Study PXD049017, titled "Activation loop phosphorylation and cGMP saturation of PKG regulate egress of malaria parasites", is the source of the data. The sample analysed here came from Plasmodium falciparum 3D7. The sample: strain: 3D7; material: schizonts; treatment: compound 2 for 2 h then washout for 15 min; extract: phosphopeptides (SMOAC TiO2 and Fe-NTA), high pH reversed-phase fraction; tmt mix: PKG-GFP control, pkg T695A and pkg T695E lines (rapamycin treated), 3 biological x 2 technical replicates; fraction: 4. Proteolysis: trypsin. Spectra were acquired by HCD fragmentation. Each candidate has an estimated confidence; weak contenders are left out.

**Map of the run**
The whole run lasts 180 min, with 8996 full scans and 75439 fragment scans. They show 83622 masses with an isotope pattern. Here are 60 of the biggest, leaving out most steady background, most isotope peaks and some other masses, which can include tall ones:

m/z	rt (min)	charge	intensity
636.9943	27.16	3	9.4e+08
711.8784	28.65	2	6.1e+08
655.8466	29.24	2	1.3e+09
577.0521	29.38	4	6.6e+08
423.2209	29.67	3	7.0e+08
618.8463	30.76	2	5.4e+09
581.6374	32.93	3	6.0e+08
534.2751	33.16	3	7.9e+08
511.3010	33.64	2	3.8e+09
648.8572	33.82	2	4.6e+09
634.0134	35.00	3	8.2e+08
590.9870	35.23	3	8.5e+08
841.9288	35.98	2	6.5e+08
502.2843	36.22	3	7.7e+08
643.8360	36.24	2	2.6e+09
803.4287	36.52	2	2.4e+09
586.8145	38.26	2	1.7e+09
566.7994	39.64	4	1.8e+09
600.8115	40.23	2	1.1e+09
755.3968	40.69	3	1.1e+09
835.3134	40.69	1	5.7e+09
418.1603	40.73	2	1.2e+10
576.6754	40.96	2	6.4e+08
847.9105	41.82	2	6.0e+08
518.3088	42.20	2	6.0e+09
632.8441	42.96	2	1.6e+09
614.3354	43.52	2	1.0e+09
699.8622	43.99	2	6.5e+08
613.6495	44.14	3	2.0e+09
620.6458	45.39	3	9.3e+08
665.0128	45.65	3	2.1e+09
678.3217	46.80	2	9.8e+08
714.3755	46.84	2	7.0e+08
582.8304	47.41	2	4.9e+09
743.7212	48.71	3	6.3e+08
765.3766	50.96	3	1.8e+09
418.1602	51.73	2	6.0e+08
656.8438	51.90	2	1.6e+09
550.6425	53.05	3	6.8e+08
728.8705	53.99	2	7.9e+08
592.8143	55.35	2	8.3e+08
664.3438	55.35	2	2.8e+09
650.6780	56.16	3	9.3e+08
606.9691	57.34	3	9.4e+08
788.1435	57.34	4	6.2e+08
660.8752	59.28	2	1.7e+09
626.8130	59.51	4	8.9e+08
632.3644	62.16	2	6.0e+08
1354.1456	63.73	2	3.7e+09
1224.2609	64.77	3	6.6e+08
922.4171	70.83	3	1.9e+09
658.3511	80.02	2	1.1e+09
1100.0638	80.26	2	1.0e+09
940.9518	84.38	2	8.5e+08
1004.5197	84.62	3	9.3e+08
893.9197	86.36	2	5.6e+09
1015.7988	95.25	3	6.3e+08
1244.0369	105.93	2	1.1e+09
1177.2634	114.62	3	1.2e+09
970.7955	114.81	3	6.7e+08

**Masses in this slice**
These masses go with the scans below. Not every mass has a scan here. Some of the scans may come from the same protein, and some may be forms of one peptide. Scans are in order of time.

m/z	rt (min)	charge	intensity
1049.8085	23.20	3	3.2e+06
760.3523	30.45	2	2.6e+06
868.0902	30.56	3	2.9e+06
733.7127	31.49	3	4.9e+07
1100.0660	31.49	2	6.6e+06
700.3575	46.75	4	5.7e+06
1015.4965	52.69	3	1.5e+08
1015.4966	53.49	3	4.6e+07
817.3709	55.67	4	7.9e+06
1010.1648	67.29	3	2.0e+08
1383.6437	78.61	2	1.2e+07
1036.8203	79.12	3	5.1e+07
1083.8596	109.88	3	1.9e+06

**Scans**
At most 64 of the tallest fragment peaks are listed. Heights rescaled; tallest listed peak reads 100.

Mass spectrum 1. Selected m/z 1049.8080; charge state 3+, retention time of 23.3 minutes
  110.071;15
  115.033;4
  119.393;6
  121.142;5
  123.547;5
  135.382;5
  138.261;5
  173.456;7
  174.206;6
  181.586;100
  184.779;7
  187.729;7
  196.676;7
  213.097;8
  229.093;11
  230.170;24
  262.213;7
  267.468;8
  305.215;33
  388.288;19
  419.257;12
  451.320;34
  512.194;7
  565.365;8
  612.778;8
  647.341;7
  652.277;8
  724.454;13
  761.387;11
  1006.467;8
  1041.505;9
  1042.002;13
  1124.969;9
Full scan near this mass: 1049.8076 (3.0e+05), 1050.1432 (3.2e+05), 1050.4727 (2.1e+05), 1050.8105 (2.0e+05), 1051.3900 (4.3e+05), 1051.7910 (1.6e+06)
Ions assigned:
mz,ion
451.320,y1 +K[+304.2071]
724.454,y4 +SSV
419.257,b1 +[+304.2071]-N
647.341,b3 +NN
761.387,b4 +N
110.071,imm H
305.215,cleaved tag
Peptide matches:
1. [+304.2071]-NNNNNS[+79.9663]SSSNNNNHNANNNSSVK[+304.2071], probability 20%
2. [+304.2071]-NNNNNSS[+79.9663]SSNNNNHNANNNSSVK[+304.2071], probability 15%
3. [+304.2071]-NNNNNSSS[+79.9663]SNNNNHNANNNSSVK[+304.2071], probability 10%
4. [+304.2071]-NNNNNSSSS[+79.9663]NNNNHNANNNSSVK[+304.2071], probability 10%
The site of the modification is ambiguous.

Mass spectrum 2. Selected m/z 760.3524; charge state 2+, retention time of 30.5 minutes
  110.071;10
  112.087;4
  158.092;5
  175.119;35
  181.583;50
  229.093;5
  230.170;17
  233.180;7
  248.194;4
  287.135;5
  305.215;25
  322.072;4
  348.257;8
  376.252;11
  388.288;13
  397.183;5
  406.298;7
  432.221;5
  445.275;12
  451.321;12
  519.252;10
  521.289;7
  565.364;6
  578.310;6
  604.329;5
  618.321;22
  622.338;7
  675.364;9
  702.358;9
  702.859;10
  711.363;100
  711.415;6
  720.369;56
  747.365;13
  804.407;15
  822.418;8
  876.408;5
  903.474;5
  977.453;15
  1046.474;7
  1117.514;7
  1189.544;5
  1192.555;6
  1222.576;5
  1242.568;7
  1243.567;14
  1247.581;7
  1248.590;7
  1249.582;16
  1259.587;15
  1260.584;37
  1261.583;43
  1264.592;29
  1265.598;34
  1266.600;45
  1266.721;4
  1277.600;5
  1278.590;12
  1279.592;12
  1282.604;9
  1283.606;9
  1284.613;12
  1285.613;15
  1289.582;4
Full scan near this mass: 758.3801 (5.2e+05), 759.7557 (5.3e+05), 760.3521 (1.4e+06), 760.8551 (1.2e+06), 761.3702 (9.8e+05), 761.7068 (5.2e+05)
Ions assigned:
mz,ion
175.119,y1 +R
432.221,y3 +QE
519.252,y4 +S
618.321,y5 +V
747.365,y6 +E
876.408,y7 +E
977.453,y8 +T
376.252,b1 +[+304.2071]-A
158.092,y1-NH3
287.135,y2-NH3
1046.474,y9-H3PO4
445.275,b2-H3PO4
675.364,b4-H3PO4
804.407,b5-H3PO4
903.474,b6-H3PO4
348.257,a1
711.363,parent-H3PO4++
112.087,imm R-NH3
305.215,cleaved tag
Peptide matches:
1. [+304.2071]-AS[+79.9663]TEEVSQER, probability 98%

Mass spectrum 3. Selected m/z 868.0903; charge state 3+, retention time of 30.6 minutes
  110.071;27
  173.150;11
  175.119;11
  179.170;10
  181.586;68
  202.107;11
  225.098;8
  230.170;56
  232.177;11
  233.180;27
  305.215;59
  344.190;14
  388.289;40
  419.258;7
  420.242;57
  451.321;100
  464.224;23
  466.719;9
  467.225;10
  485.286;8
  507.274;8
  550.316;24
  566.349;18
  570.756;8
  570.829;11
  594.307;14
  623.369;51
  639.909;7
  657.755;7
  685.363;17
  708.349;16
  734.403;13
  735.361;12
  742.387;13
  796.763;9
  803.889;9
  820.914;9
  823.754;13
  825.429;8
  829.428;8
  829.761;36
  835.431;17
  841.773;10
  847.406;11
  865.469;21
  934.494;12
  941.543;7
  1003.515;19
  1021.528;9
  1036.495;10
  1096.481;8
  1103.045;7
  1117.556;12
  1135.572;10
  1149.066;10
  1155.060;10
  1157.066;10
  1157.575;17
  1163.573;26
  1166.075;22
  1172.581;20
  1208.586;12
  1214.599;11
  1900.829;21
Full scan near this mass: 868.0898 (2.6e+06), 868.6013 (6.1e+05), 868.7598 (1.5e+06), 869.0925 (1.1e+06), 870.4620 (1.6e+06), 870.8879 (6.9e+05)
Ions assigned:
mz,ion
451.321,y1 +K[+304.2071]
566.349,y2 +D
623.369,y3 +G
865.469,y5 +NQ
420.242,b1 +[+304.2071]-D
507.274,b2 +S
594.307,b3 +S
708.349,b4 +N
570.829,b5++ +K[+304.2071]
685.363,b7++ +ND
742.387,b8++ +N
734.403,y4-NH3
934.494,y6-H3PO4
1021.528,y7-H3PO4
1135.572,y8-H3PO4
835.431,parent-H3PO4+++
305.215,cleaved tag
Peptide matches:
1. [+304.2071]-DSSNK[+304.2071]NDNSS[+79.9663]NQGDK[+304.2071], probability 90%
2. [+304.2071]-DSSNK[+304.2071]NDNS[+79.9663]SNQGDK[+304.2071], probability 10%
The site of the modification is ambiguous.

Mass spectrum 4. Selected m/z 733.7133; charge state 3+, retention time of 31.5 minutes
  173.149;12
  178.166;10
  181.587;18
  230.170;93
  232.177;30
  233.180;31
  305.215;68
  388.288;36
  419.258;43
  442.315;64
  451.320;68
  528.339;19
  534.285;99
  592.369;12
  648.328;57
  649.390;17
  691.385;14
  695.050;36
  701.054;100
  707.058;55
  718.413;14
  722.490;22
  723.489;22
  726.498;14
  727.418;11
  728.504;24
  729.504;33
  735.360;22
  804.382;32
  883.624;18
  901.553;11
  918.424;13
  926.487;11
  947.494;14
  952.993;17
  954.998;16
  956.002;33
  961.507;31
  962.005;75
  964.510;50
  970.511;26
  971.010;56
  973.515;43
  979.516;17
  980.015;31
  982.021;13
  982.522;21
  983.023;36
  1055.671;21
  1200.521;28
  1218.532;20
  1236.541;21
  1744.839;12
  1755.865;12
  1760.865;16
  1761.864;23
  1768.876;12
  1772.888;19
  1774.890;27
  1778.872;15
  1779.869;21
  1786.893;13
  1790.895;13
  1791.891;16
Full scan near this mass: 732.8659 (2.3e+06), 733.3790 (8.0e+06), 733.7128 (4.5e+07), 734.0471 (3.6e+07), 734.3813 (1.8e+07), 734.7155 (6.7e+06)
Ions assigned:
mz,ion
451.320,y1 +K[+304.2071]
883.624,y2 +K[+304.2071]
442.315,y2++
1055.671,y4 +GD
528.339,y4++
592.369,y5++ +Q
649.390,y6++ +N
419.258,b1 +[+304.2071]-N
534.285,b2 +D
648.328,b3 +N
735.360,b4 +S
727.418,y8-H3PO4++
804.382,b5-H3PO4
918.424,b6-H3PO4
1218.532,b9-H3PO4
701.054,parent-H3PO4+++
305.215,cleaved tag
Peptide matches:
1. [+304.2071]-NDNSS[+79.9663]NQGDK[+304.2071]K[+304.2071], probability 98%

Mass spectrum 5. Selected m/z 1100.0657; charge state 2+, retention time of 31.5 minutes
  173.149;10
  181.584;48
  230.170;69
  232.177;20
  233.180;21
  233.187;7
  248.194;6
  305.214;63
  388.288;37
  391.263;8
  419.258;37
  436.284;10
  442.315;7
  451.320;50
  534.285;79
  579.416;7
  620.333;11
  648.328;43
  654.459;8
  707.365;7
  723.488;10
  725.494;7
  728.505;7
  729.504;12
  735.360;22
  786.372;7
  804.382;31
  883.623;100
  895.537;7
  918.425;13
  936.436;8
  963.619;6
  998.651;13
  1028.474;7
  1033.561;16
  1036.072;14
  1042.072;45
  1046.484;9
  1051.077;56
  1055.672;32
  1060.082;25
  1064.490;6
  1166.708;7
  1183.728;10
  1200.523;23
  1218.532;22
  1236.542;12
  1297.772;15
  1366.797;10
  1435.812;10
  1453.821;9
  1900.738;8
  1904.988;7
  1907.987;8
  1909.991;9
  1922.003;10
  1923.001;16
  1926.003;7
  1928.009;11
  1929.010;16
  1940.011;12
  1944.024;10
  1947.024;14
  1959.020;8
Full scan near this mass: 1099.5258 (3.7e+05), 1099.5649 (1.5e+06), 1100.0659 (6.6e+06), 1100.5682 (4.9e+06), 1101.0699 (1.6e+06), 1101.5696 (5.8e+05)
The same neutral mass as scan 4, in a different charge state and at about the same time. The peaks in common include that scan's b1, b2, b3, b4, y1, y2 and y4.
Ions assigned:
mz,ion
451.320,y1 +K[+304.2071]
883.623,y2 +K[+304.2071]
998.651,y3 +D
1055.672,y4 +G
1183.728,y5 +Q
1297.772,y6 +N
419.258,b1 +[+304.2071]-N
534.285,b2 +D
648.328,b3 +N
735.360,b4 +S
1166.708,y5-NH3
1366.797,y7-H3PO4
1453.821,y8-H3PO4
804.382,b5-H3PO4
918.425,b6-H3PO4
1046.484,b7-H3PO4
1218.532,b9-H3PO4
391.263,a1
620.333,a3
707.365,a4
1051.077,parent-H3PO4++
305.214,cleaved tag
Peptide matches:
1. [+304.2071]-NDNSS[+79.9663]NQGDK[+304.2071]K[+304.2071], probability 99%

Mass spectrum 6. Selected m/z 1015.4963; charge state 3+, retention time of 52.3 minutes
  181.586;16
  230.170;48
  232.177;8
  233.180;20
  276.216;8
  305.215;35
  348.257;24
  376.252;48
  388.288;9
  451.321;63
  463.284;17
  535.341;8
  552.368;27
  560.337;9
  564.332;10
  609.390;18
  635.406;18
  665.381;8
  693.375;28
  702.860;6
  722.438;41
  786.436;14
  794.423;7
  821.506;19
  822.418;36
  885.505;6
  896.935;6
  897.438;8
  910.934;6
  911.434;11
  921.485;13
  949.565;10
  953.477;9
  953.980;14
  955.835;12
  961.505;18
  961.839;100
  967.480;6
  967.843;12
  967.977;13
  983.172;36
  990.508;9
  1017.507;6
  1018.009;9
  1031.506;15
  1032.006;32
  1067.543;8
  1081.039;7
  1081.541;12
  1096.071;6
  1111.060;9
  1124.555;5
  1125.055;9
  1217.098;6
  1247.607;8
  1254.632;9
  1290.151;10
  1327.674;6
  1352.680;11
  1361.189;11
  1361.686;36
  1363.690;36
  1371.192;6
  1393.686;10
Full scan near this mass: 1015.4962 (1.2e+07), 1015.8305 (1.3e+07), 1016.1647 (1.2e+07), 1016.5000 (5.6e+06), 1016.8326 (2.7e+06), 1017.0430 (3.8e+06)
Ions assigned:
mz,ion
451.321,y1 +K[+304.2071]
552.368,y2 +T
786.436,y4 +SM[+15.9949]
885.505,y5 +V
376.252,b1 +[+304.2071]-A
463.284,b2 +S
564.332,b3 +T
693.375,b4 +E
822.418,b5 +E
921.485,b6 +V
535.341,y2-NH3
635.406,y3-CH4SO
722.438,y4-CH4SO
821.506,y5-CH4SO
949.565,y6-CH4SO
990.508,b7-H3PO4
1247.607,b9-H3PO4
910.934,b14-H3PO4++
967.480,b15-H3PO4++
1031.506,b16-H3PO4++
1081.039,b17-H3PO4++
1124.555,b18-H3PO4++
348.257,a1
665.381,a4
794.423,a5
305.215,cleaved tag
911.434,b14-H3PO4++ M+1
967.977,b15-H3PO4++ M+1
1032.006,b16-H3PO4++ M+1
1081.541,b17-H3PO4++ M+1
1125.055,b18-H3PO4++ M+1
Peptide matches:
1. [+304.2071]-ASTEEVS[+79.9663]QERSENSIQVSM[+15.9949]TK[+304.2071], probability 80%
2. [+304.2071]-ASTEEVSQERSENS[+79.9663]IQVSM[+15.9949]TK[+304.2071], probability 10%
3. [+304.2071]-ASTEEVSQERS[+79.9663]ENSIQVSM[+15.9949]TK[+304.2071], probability 10%
The site of the modification is ambiguous.

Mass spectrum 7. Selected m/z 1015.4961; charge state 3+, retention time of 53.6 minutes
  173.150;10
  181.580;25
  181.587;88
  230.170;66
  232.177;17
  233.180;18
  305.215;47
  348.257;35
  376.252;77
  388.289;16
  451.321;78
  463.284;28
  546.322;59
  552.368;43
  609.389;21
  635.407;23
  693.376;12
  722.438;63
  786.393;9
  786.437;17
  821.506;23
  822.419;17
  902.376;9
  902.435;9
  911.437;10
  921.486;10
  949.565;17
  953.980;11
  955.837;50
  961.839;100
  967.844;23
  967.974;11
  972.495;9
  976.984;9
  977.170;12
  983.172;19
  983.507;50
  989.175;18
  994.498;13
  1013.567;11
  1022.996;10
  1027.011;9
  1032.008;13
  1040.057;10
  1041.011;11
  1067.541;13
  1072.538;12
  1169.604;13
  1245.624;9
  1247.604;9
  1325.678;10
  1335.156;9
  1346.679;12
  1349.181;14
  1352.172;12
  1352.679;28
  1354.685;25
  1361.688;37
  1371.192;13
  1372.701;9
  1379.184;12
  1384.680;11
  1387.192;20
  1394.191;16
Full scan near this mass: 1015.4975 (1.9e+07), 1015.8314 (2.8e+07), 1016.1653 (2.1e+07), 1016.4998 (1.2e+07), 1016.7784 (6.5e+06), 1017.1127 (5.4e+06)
Ions assigned:
mz,ion
451.321,y1 +K[+304.2071]
552.368,y2 +T
786.437,y4 +SM[+15.9949]
1013.567,y6 +QV
376.252,b1 +[+304.2071]-A
463.284,b2 +S
693.376,b4 +TE
822.419,b5 +E
921.486,b6 +V
635.407,y3-CH4SO
722.438,y4-CH4SO
821.506,y5-CH4SO
949.565,y6-CH4SO
546.322,b3-H2O
1247.604,b9-H3PO4
348.257,a1
305.215,cleaved tag
Peptide matches:
1. [+304.2071]-ASTEEVS[+79.9663]QERSENSIQVSM[+15.9949]TK[+304.2071], probability 85%
2. [+304.2071]-ASTEEVSQERSENS[+79.9663]IQVSM[+15.9949]TK[+304.2071], probability 5%
3. [+304.2071]-ASTEEVSQERS[+79.9663]ENSIQVSM[+15.9949]TK[+304.2071], probability 5%
The site of the modification is ambiguous.

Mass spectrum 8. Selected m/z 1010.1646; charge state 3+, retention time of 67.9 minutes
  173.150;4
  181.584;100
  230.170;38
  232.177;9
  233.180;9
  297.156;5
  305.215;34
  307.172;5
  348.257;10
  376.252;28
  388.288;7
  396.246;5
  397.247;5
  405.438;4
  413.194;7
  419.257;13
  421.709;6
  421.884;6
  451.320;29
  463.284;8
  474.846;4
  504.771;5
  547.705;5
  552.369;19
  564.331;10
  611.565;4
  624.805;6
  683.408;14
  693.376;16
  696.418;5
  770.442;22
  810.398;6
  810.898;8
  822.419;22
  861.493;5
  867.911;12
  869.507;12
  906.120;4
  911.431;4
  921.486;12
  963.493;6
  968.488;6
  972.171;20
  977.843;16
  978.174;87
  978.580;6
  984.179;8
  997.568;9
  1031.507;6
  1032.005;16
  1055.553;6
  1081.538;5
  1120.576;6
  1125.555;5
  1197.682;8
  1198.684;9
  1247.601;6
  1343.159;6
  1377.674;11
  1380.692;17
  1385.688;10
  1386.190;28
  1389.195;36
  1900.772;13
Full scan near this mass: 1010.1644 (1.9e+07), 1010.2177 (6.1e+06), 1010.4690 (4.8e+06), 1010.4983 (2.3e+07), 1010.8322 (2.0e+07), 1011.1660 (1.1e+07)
Against scan 7, the neutral mass is about 15.99 Da lighter. Shared peaks include that scan's b1, b2, b4, b5, b6, y1 and y2. Moved by the same mass: scan 7's y4 to 770.442, y6 to 997.568.
Ions assigned:
mz,ion
451.320,y1 +K[+304.2071]
552.369,y2 +T
683.408,y3 +M
770.442,y4 +S
869.507,y5 +V
997.568,y6 +Q
1197.682,y8 +SI
376.252,b1 +[+304.2071]-A
463.284,b2 +S
564.331,b3 +T
693.376,b4 +E
822.419,b5 +E
921.486,b6 +V
1247.601,b9-H3PO4
810.398,b12-H3PO4++
1031.507,b16-H3PO4++
348.257,a1
305.215,cleaved tag
810.898,b12-H3PO4++ M+1
1198.684,y8 M+1
Peptide matches:
1. [+304.2071]-ASTEEVS[+79.9663]QERSENSIQVSMTK[+304.2071], probability 70%
2. [+304.2071]-ASTEEVSQERS[+79.9663]ENSIQVSMTK[+304.2071], probability 30%
The site of the modification is ambiguous.

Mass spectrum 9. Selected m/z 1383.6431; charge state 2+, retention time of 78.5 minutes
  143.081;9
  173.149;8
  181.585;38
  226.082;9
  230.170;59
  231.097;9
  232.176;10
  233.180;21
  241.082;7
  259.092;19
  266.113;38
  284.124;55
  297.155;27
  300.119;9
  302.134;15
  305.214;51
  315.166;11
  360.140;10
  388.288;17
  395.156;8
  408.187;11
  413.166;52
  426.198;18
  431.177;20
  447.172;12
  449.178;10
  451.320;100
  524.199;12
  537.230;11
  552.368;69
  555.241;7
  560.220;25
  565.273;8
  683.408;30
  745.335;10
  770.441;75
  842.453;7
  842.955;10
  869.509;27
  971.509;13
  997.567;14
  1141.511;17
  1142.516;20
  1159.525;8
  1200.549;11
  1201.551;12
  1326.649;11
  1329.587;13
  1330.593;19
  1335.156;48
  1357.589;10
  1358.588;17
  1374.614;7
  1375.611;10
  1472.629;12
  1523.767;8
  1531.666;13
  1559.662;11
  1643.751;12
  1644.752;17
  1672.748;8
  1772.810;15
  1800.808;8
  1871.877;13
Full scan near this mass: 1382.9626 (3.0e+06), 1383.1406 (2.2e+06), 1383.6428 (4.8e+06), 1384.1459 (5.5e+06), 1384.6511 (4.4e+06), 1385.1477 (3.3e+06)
Ions assigned:
mz,ion
451.320,y1 +K[+304.2071]
552.368,y2 +T
683.408,y3 +M
770.441,y4 +S
869.509,y5 +V
997.567,y6 +Q
302.134,b3 +[+42.0106]-AST
431.177,b4 +E
560.220,b5 +E
1159.525,b10
284.124,b3-H2O
413.166,b4-H2O
1141.511,b10-H2O
1357.589,b12-H2O
231.097,int(TE)
241.082,int(EE-H2O)
259.092,int(EE)
297.155,int(VSQ-H2O)
315.166,int(VSQ)
360.140,int(TEE)
447.172,int(STEE)
305.214,cleaved tag
1142.516,b10-H2O M+1
1358.588,b12-H2O M+1
Peptide matches:
1. [+42.0106]-ASTEEVSQERSENS[+79.9663]IQVSMTK[+304.2071], probability 65%
2. [+42.0106]-ASTEEVS[+79.9663]QERSENSIQVSMTK[+304.2071], probability 15%
3. [+42.0106]-ASTEEVSQERS[+79.9663]ENSIQVSMTK[+304.2071], probability 15%
The site of the modification is ambiguous.

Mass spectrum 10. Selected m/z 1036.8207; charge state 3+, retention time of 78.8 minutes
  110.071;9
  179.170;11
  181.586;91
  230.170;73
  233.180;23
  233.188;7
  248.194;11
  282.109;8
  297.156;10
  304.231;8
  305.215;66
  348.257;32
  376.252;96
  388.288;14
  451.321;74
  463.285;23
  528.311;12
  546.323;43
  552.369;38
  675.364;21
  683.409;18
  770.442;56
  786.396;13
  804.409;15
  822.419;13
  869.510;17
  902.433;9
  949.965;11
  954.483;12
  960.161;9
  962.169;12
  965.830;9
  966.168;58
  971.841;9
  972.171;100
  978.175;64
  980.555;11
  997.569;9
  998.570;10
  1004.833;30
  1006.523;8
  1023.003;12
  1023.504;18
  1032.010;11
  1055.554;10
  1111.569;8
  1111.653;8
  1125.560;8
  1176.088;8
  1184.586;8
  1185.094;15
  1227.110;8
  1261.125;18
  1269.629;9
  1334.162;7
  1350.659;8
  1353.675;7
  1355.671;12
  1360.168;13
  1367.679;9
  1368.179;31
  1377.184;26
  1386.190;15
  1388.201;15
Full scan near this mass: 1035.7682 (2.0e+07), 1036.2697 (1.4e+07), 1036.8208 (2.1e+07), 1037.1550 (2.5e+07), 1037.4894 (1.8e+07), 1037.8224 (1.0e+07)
Ions assigned:
mz,ion
451.321,y1 +K[+304.2071]
552.369,y2 +T
683.409,y3 +M
770.442,y4 +S
869.510,y5 +V
997.569,y6 +Q
376.252,b1 +[+304.2071]-A
463.285,b2 +S
822.419,b5 +TEE
546.323,b3-H2O
675.364,b4-H2O
804.409,b5-H2O
348.257,a1
305.215,cleaved tag
998.570,y6 M+1
Peptide matches:
1. [+304.2071]-ASTEEVS[+79.9663]QERSENS[+79.9663]IQVSMTK[+304.2071], probability 30%
2. [+304.2071]-ASTEEVS[+79.9663]QERS[+79.9663]ENSIQVSMTK[+304.2071], probability 25%
3. [+304.2071]-AST[+79.9663]EEVS[+79.9663]QERSENSIQVSMTK[+304.2071], probability 15%
4. [+304.2071]-AST[+79.9663]EEVSQERSENS[+79.9663]IQVSMTK[+304.2071], probability 10%
The site of the modification is ambiguous.

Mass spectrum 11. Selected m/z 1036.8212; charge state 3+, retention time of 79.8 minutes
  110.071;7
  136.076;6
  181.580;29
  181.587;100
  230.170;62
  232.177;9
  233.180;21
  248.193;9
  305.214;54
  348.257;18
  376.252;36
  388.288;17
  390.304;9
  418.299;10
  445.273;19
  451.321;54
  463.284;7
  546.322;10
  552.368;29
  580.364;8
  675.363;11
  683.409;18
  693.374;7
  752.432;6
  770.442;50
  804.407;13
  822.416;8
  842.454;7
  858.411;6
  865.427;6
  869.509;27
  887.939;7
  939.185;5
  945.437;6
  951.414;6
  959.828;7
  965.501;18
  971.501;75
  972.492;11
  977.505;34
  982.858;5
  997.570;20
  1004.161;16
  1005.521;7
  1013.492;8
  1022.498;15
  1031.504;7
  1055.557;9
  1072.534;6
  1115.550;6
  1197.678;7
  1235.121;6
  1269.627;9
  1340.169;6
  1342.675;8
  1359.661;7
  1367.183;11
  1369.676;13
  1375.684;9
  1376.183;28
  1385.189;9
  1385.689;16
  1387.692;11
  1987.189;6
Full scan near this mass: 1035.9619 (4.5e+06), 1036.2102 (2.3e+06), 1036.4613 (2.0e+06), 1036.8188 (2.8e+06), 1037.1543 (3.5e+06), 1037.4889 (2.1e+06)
Ions assigned:
mz,ion
451.321,y1 +K[+304.2071]
552.368,y2 +T
683.409,y3 +M
770.442,y4 +S
869.509,y5 +V
997.570,y6 +Q
1197.678,y8 +SI
376.252,b1 +[+304.2071]-A
463.284,b2 +S
693.374,b4 +TE
822.416,b5 +E
752.432,y4-H2O
445.273,b2-H2O
546.322,b3-H2O
675.363,b4-H2O
804.407,b5-H2O
348.257,a1
1004.161,parent-H3PO4+++
305.214,cleaved tag
Peptide matches:
1. [+304.2071]-ASTEEVS[+79.9663]QERS[+79.9663]ENSIQVSMTK[+304.2071], probability 35%
2. [+304.2071]-AST[+79.9663]EEVS[+79.9663]QERSENSIQVSMTK[+304.2071], probability 35%
3. [+304.2071]-AST[+79.9663]EEVSQERS[+79.9663]ENSIQVSMTK[+304.2071], probability 5%
4. [+304.2071]-ASTEEVS[+79.9663]QERSENS[+79.9663]IQVSMTK[+304.2071], probability 5%
The site of the modification is ambiguous.

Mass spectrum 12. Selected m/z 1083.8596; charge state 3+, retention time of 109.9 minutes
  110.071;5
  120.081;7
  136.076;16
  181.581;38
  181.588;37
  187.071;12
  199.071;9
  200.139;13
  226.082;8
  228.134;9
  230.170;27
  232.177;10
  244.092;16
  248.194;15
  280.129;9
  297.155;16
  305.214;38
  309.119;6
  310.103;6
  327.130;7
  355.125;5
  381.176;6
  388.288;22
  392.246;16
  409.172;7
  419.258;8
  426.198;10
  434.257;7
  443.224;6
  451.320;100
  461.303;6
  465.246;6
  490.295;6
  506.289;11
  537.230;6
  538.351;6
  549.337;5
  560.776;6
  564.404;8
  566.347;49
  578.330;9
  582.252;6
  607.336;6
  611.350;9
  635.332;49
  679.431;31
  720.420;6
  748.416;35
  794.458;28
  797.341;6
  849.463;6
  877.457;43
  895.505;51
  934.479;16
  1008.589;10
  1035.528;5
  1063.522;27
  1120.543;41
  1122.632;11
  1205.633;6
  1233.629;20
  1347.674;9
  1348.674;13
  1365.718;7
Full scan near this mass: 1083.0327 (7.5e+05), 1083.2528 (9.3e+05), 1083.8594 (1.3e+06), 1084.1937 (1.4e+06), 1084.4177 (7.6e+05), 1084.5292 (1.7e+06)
Ions assigned:
mz,ion
451.320,y1 +K[+304.2071]
566.347,y2 +D
679.431,y3 +L
794.458,y4 +D
895.505,y5 +T
1008.589,y6 +I
1122.632,y7 +N
1365.718,y10 +GGE
392.246,b1 +[+304.2071]-S
506.289,b2 +N
635.332,b3 +E
748.416,b4 +L
877.457,b5 +E
934.479,b6 +G
1063.522,b7 +E
1120.543,b8 +G
1233.629,b9 +I
1347.674,b10 +N
607.336,a3
720.420,a4
849.463,a5
1035.528,a7
1205.633,a9
187.071,int(EG)
200.139,int(IN-CO)
226.082,int(NE-H2O)
228.134,int(IN)
244.092,int(NE)
305.214,cleaved tag
1348.674,b10 M+1
Peptide matches:
1. [+304.2071]-SNELEGEGINLS[+79.9663]EQGGENITDLDK[+304.2071], probability 99%

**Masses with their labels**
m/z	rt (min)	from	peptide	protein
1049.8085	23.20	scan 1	[+304.2071]-NNNNNS[+79.9663]SSSNNNNHNANNNSSVK[+304.2071] (only a guess)	Uncharacterized protein (C0H4L6), if the peptide is right
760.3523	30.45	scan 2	[+304.2071]-AS[+79.9663]TEEVSQER	ALBA3
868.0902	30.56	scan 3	[+304.2071]-DSSNK[+304.2071]NDNSS[+79.9663]NQGDK[+304.2071] (site uncertain)	Uncharacterized protein (C0H4L6)
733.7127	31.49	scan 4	[+304.2071]-NDNSS[+79.9663]NQGDK[+304.2071]K[+304.2071]	Uncharacterized protein (C0H4L6)
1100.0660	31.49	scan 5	[+304.2071]-NDNSS[+79.9663]NQGDK[+304.2071]K[+304.2071]	Uncharacterized protein (C0H4L6)
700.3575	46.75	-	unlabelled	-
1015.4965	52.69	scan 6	[+304.2071]-ASTEEVS[+79.9663]QERSENSIQVSM[+15.9949]TK[+304.2071] (site uncertain)	ALBA3
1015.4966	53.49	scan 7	[+304.2071]-ASTEEVS[+79.9663]QERSENSIQVSM[+15.9949]TK[+304.2071] (site uncertain)	ALBA3
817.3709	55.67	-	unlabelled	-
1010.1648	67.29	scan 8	[+304.2071]-ASTEEVS[+79.9663]QERSENSIQVSMTK[+304.2071] (site uncertain)	ALBA3
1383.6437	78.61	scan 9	[+42.0106]-ASTEEVSQERSENS[+79.9663]IQVSMTK[+304.2071] (site uncertain)	ALBA3
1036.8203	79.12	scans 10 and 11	[+304.2071]-ASTEEVS[+79.9663]QERS[+79.9663]ENSIQVSMTK[+304.2071] (site uncertain)	ALBA3
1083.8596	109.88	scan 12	[+304.2071]-SNELEGEGINLS[+79.9663]EQGGENITDLDK[+304.2071]	Uncharacterized protein (C0H4L6)

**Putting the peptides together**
- Scans 2, 6, 7, 8, 9 and 11: 2 peptides of Endonuclease ALBA3 (ALBA3, Q8IJX8). These scans cover residues 2-22 of its 107 residues. Scan 10 may belong here too.
- Scans 3, 4, 5 and 12: 3 peptides of Uncharacterized protein (PF3D7_0706500, C0H4L6). These scans cover residues 1511-1526 and 1571-1594 of its 1706 residues. Scan 1 may belong here too.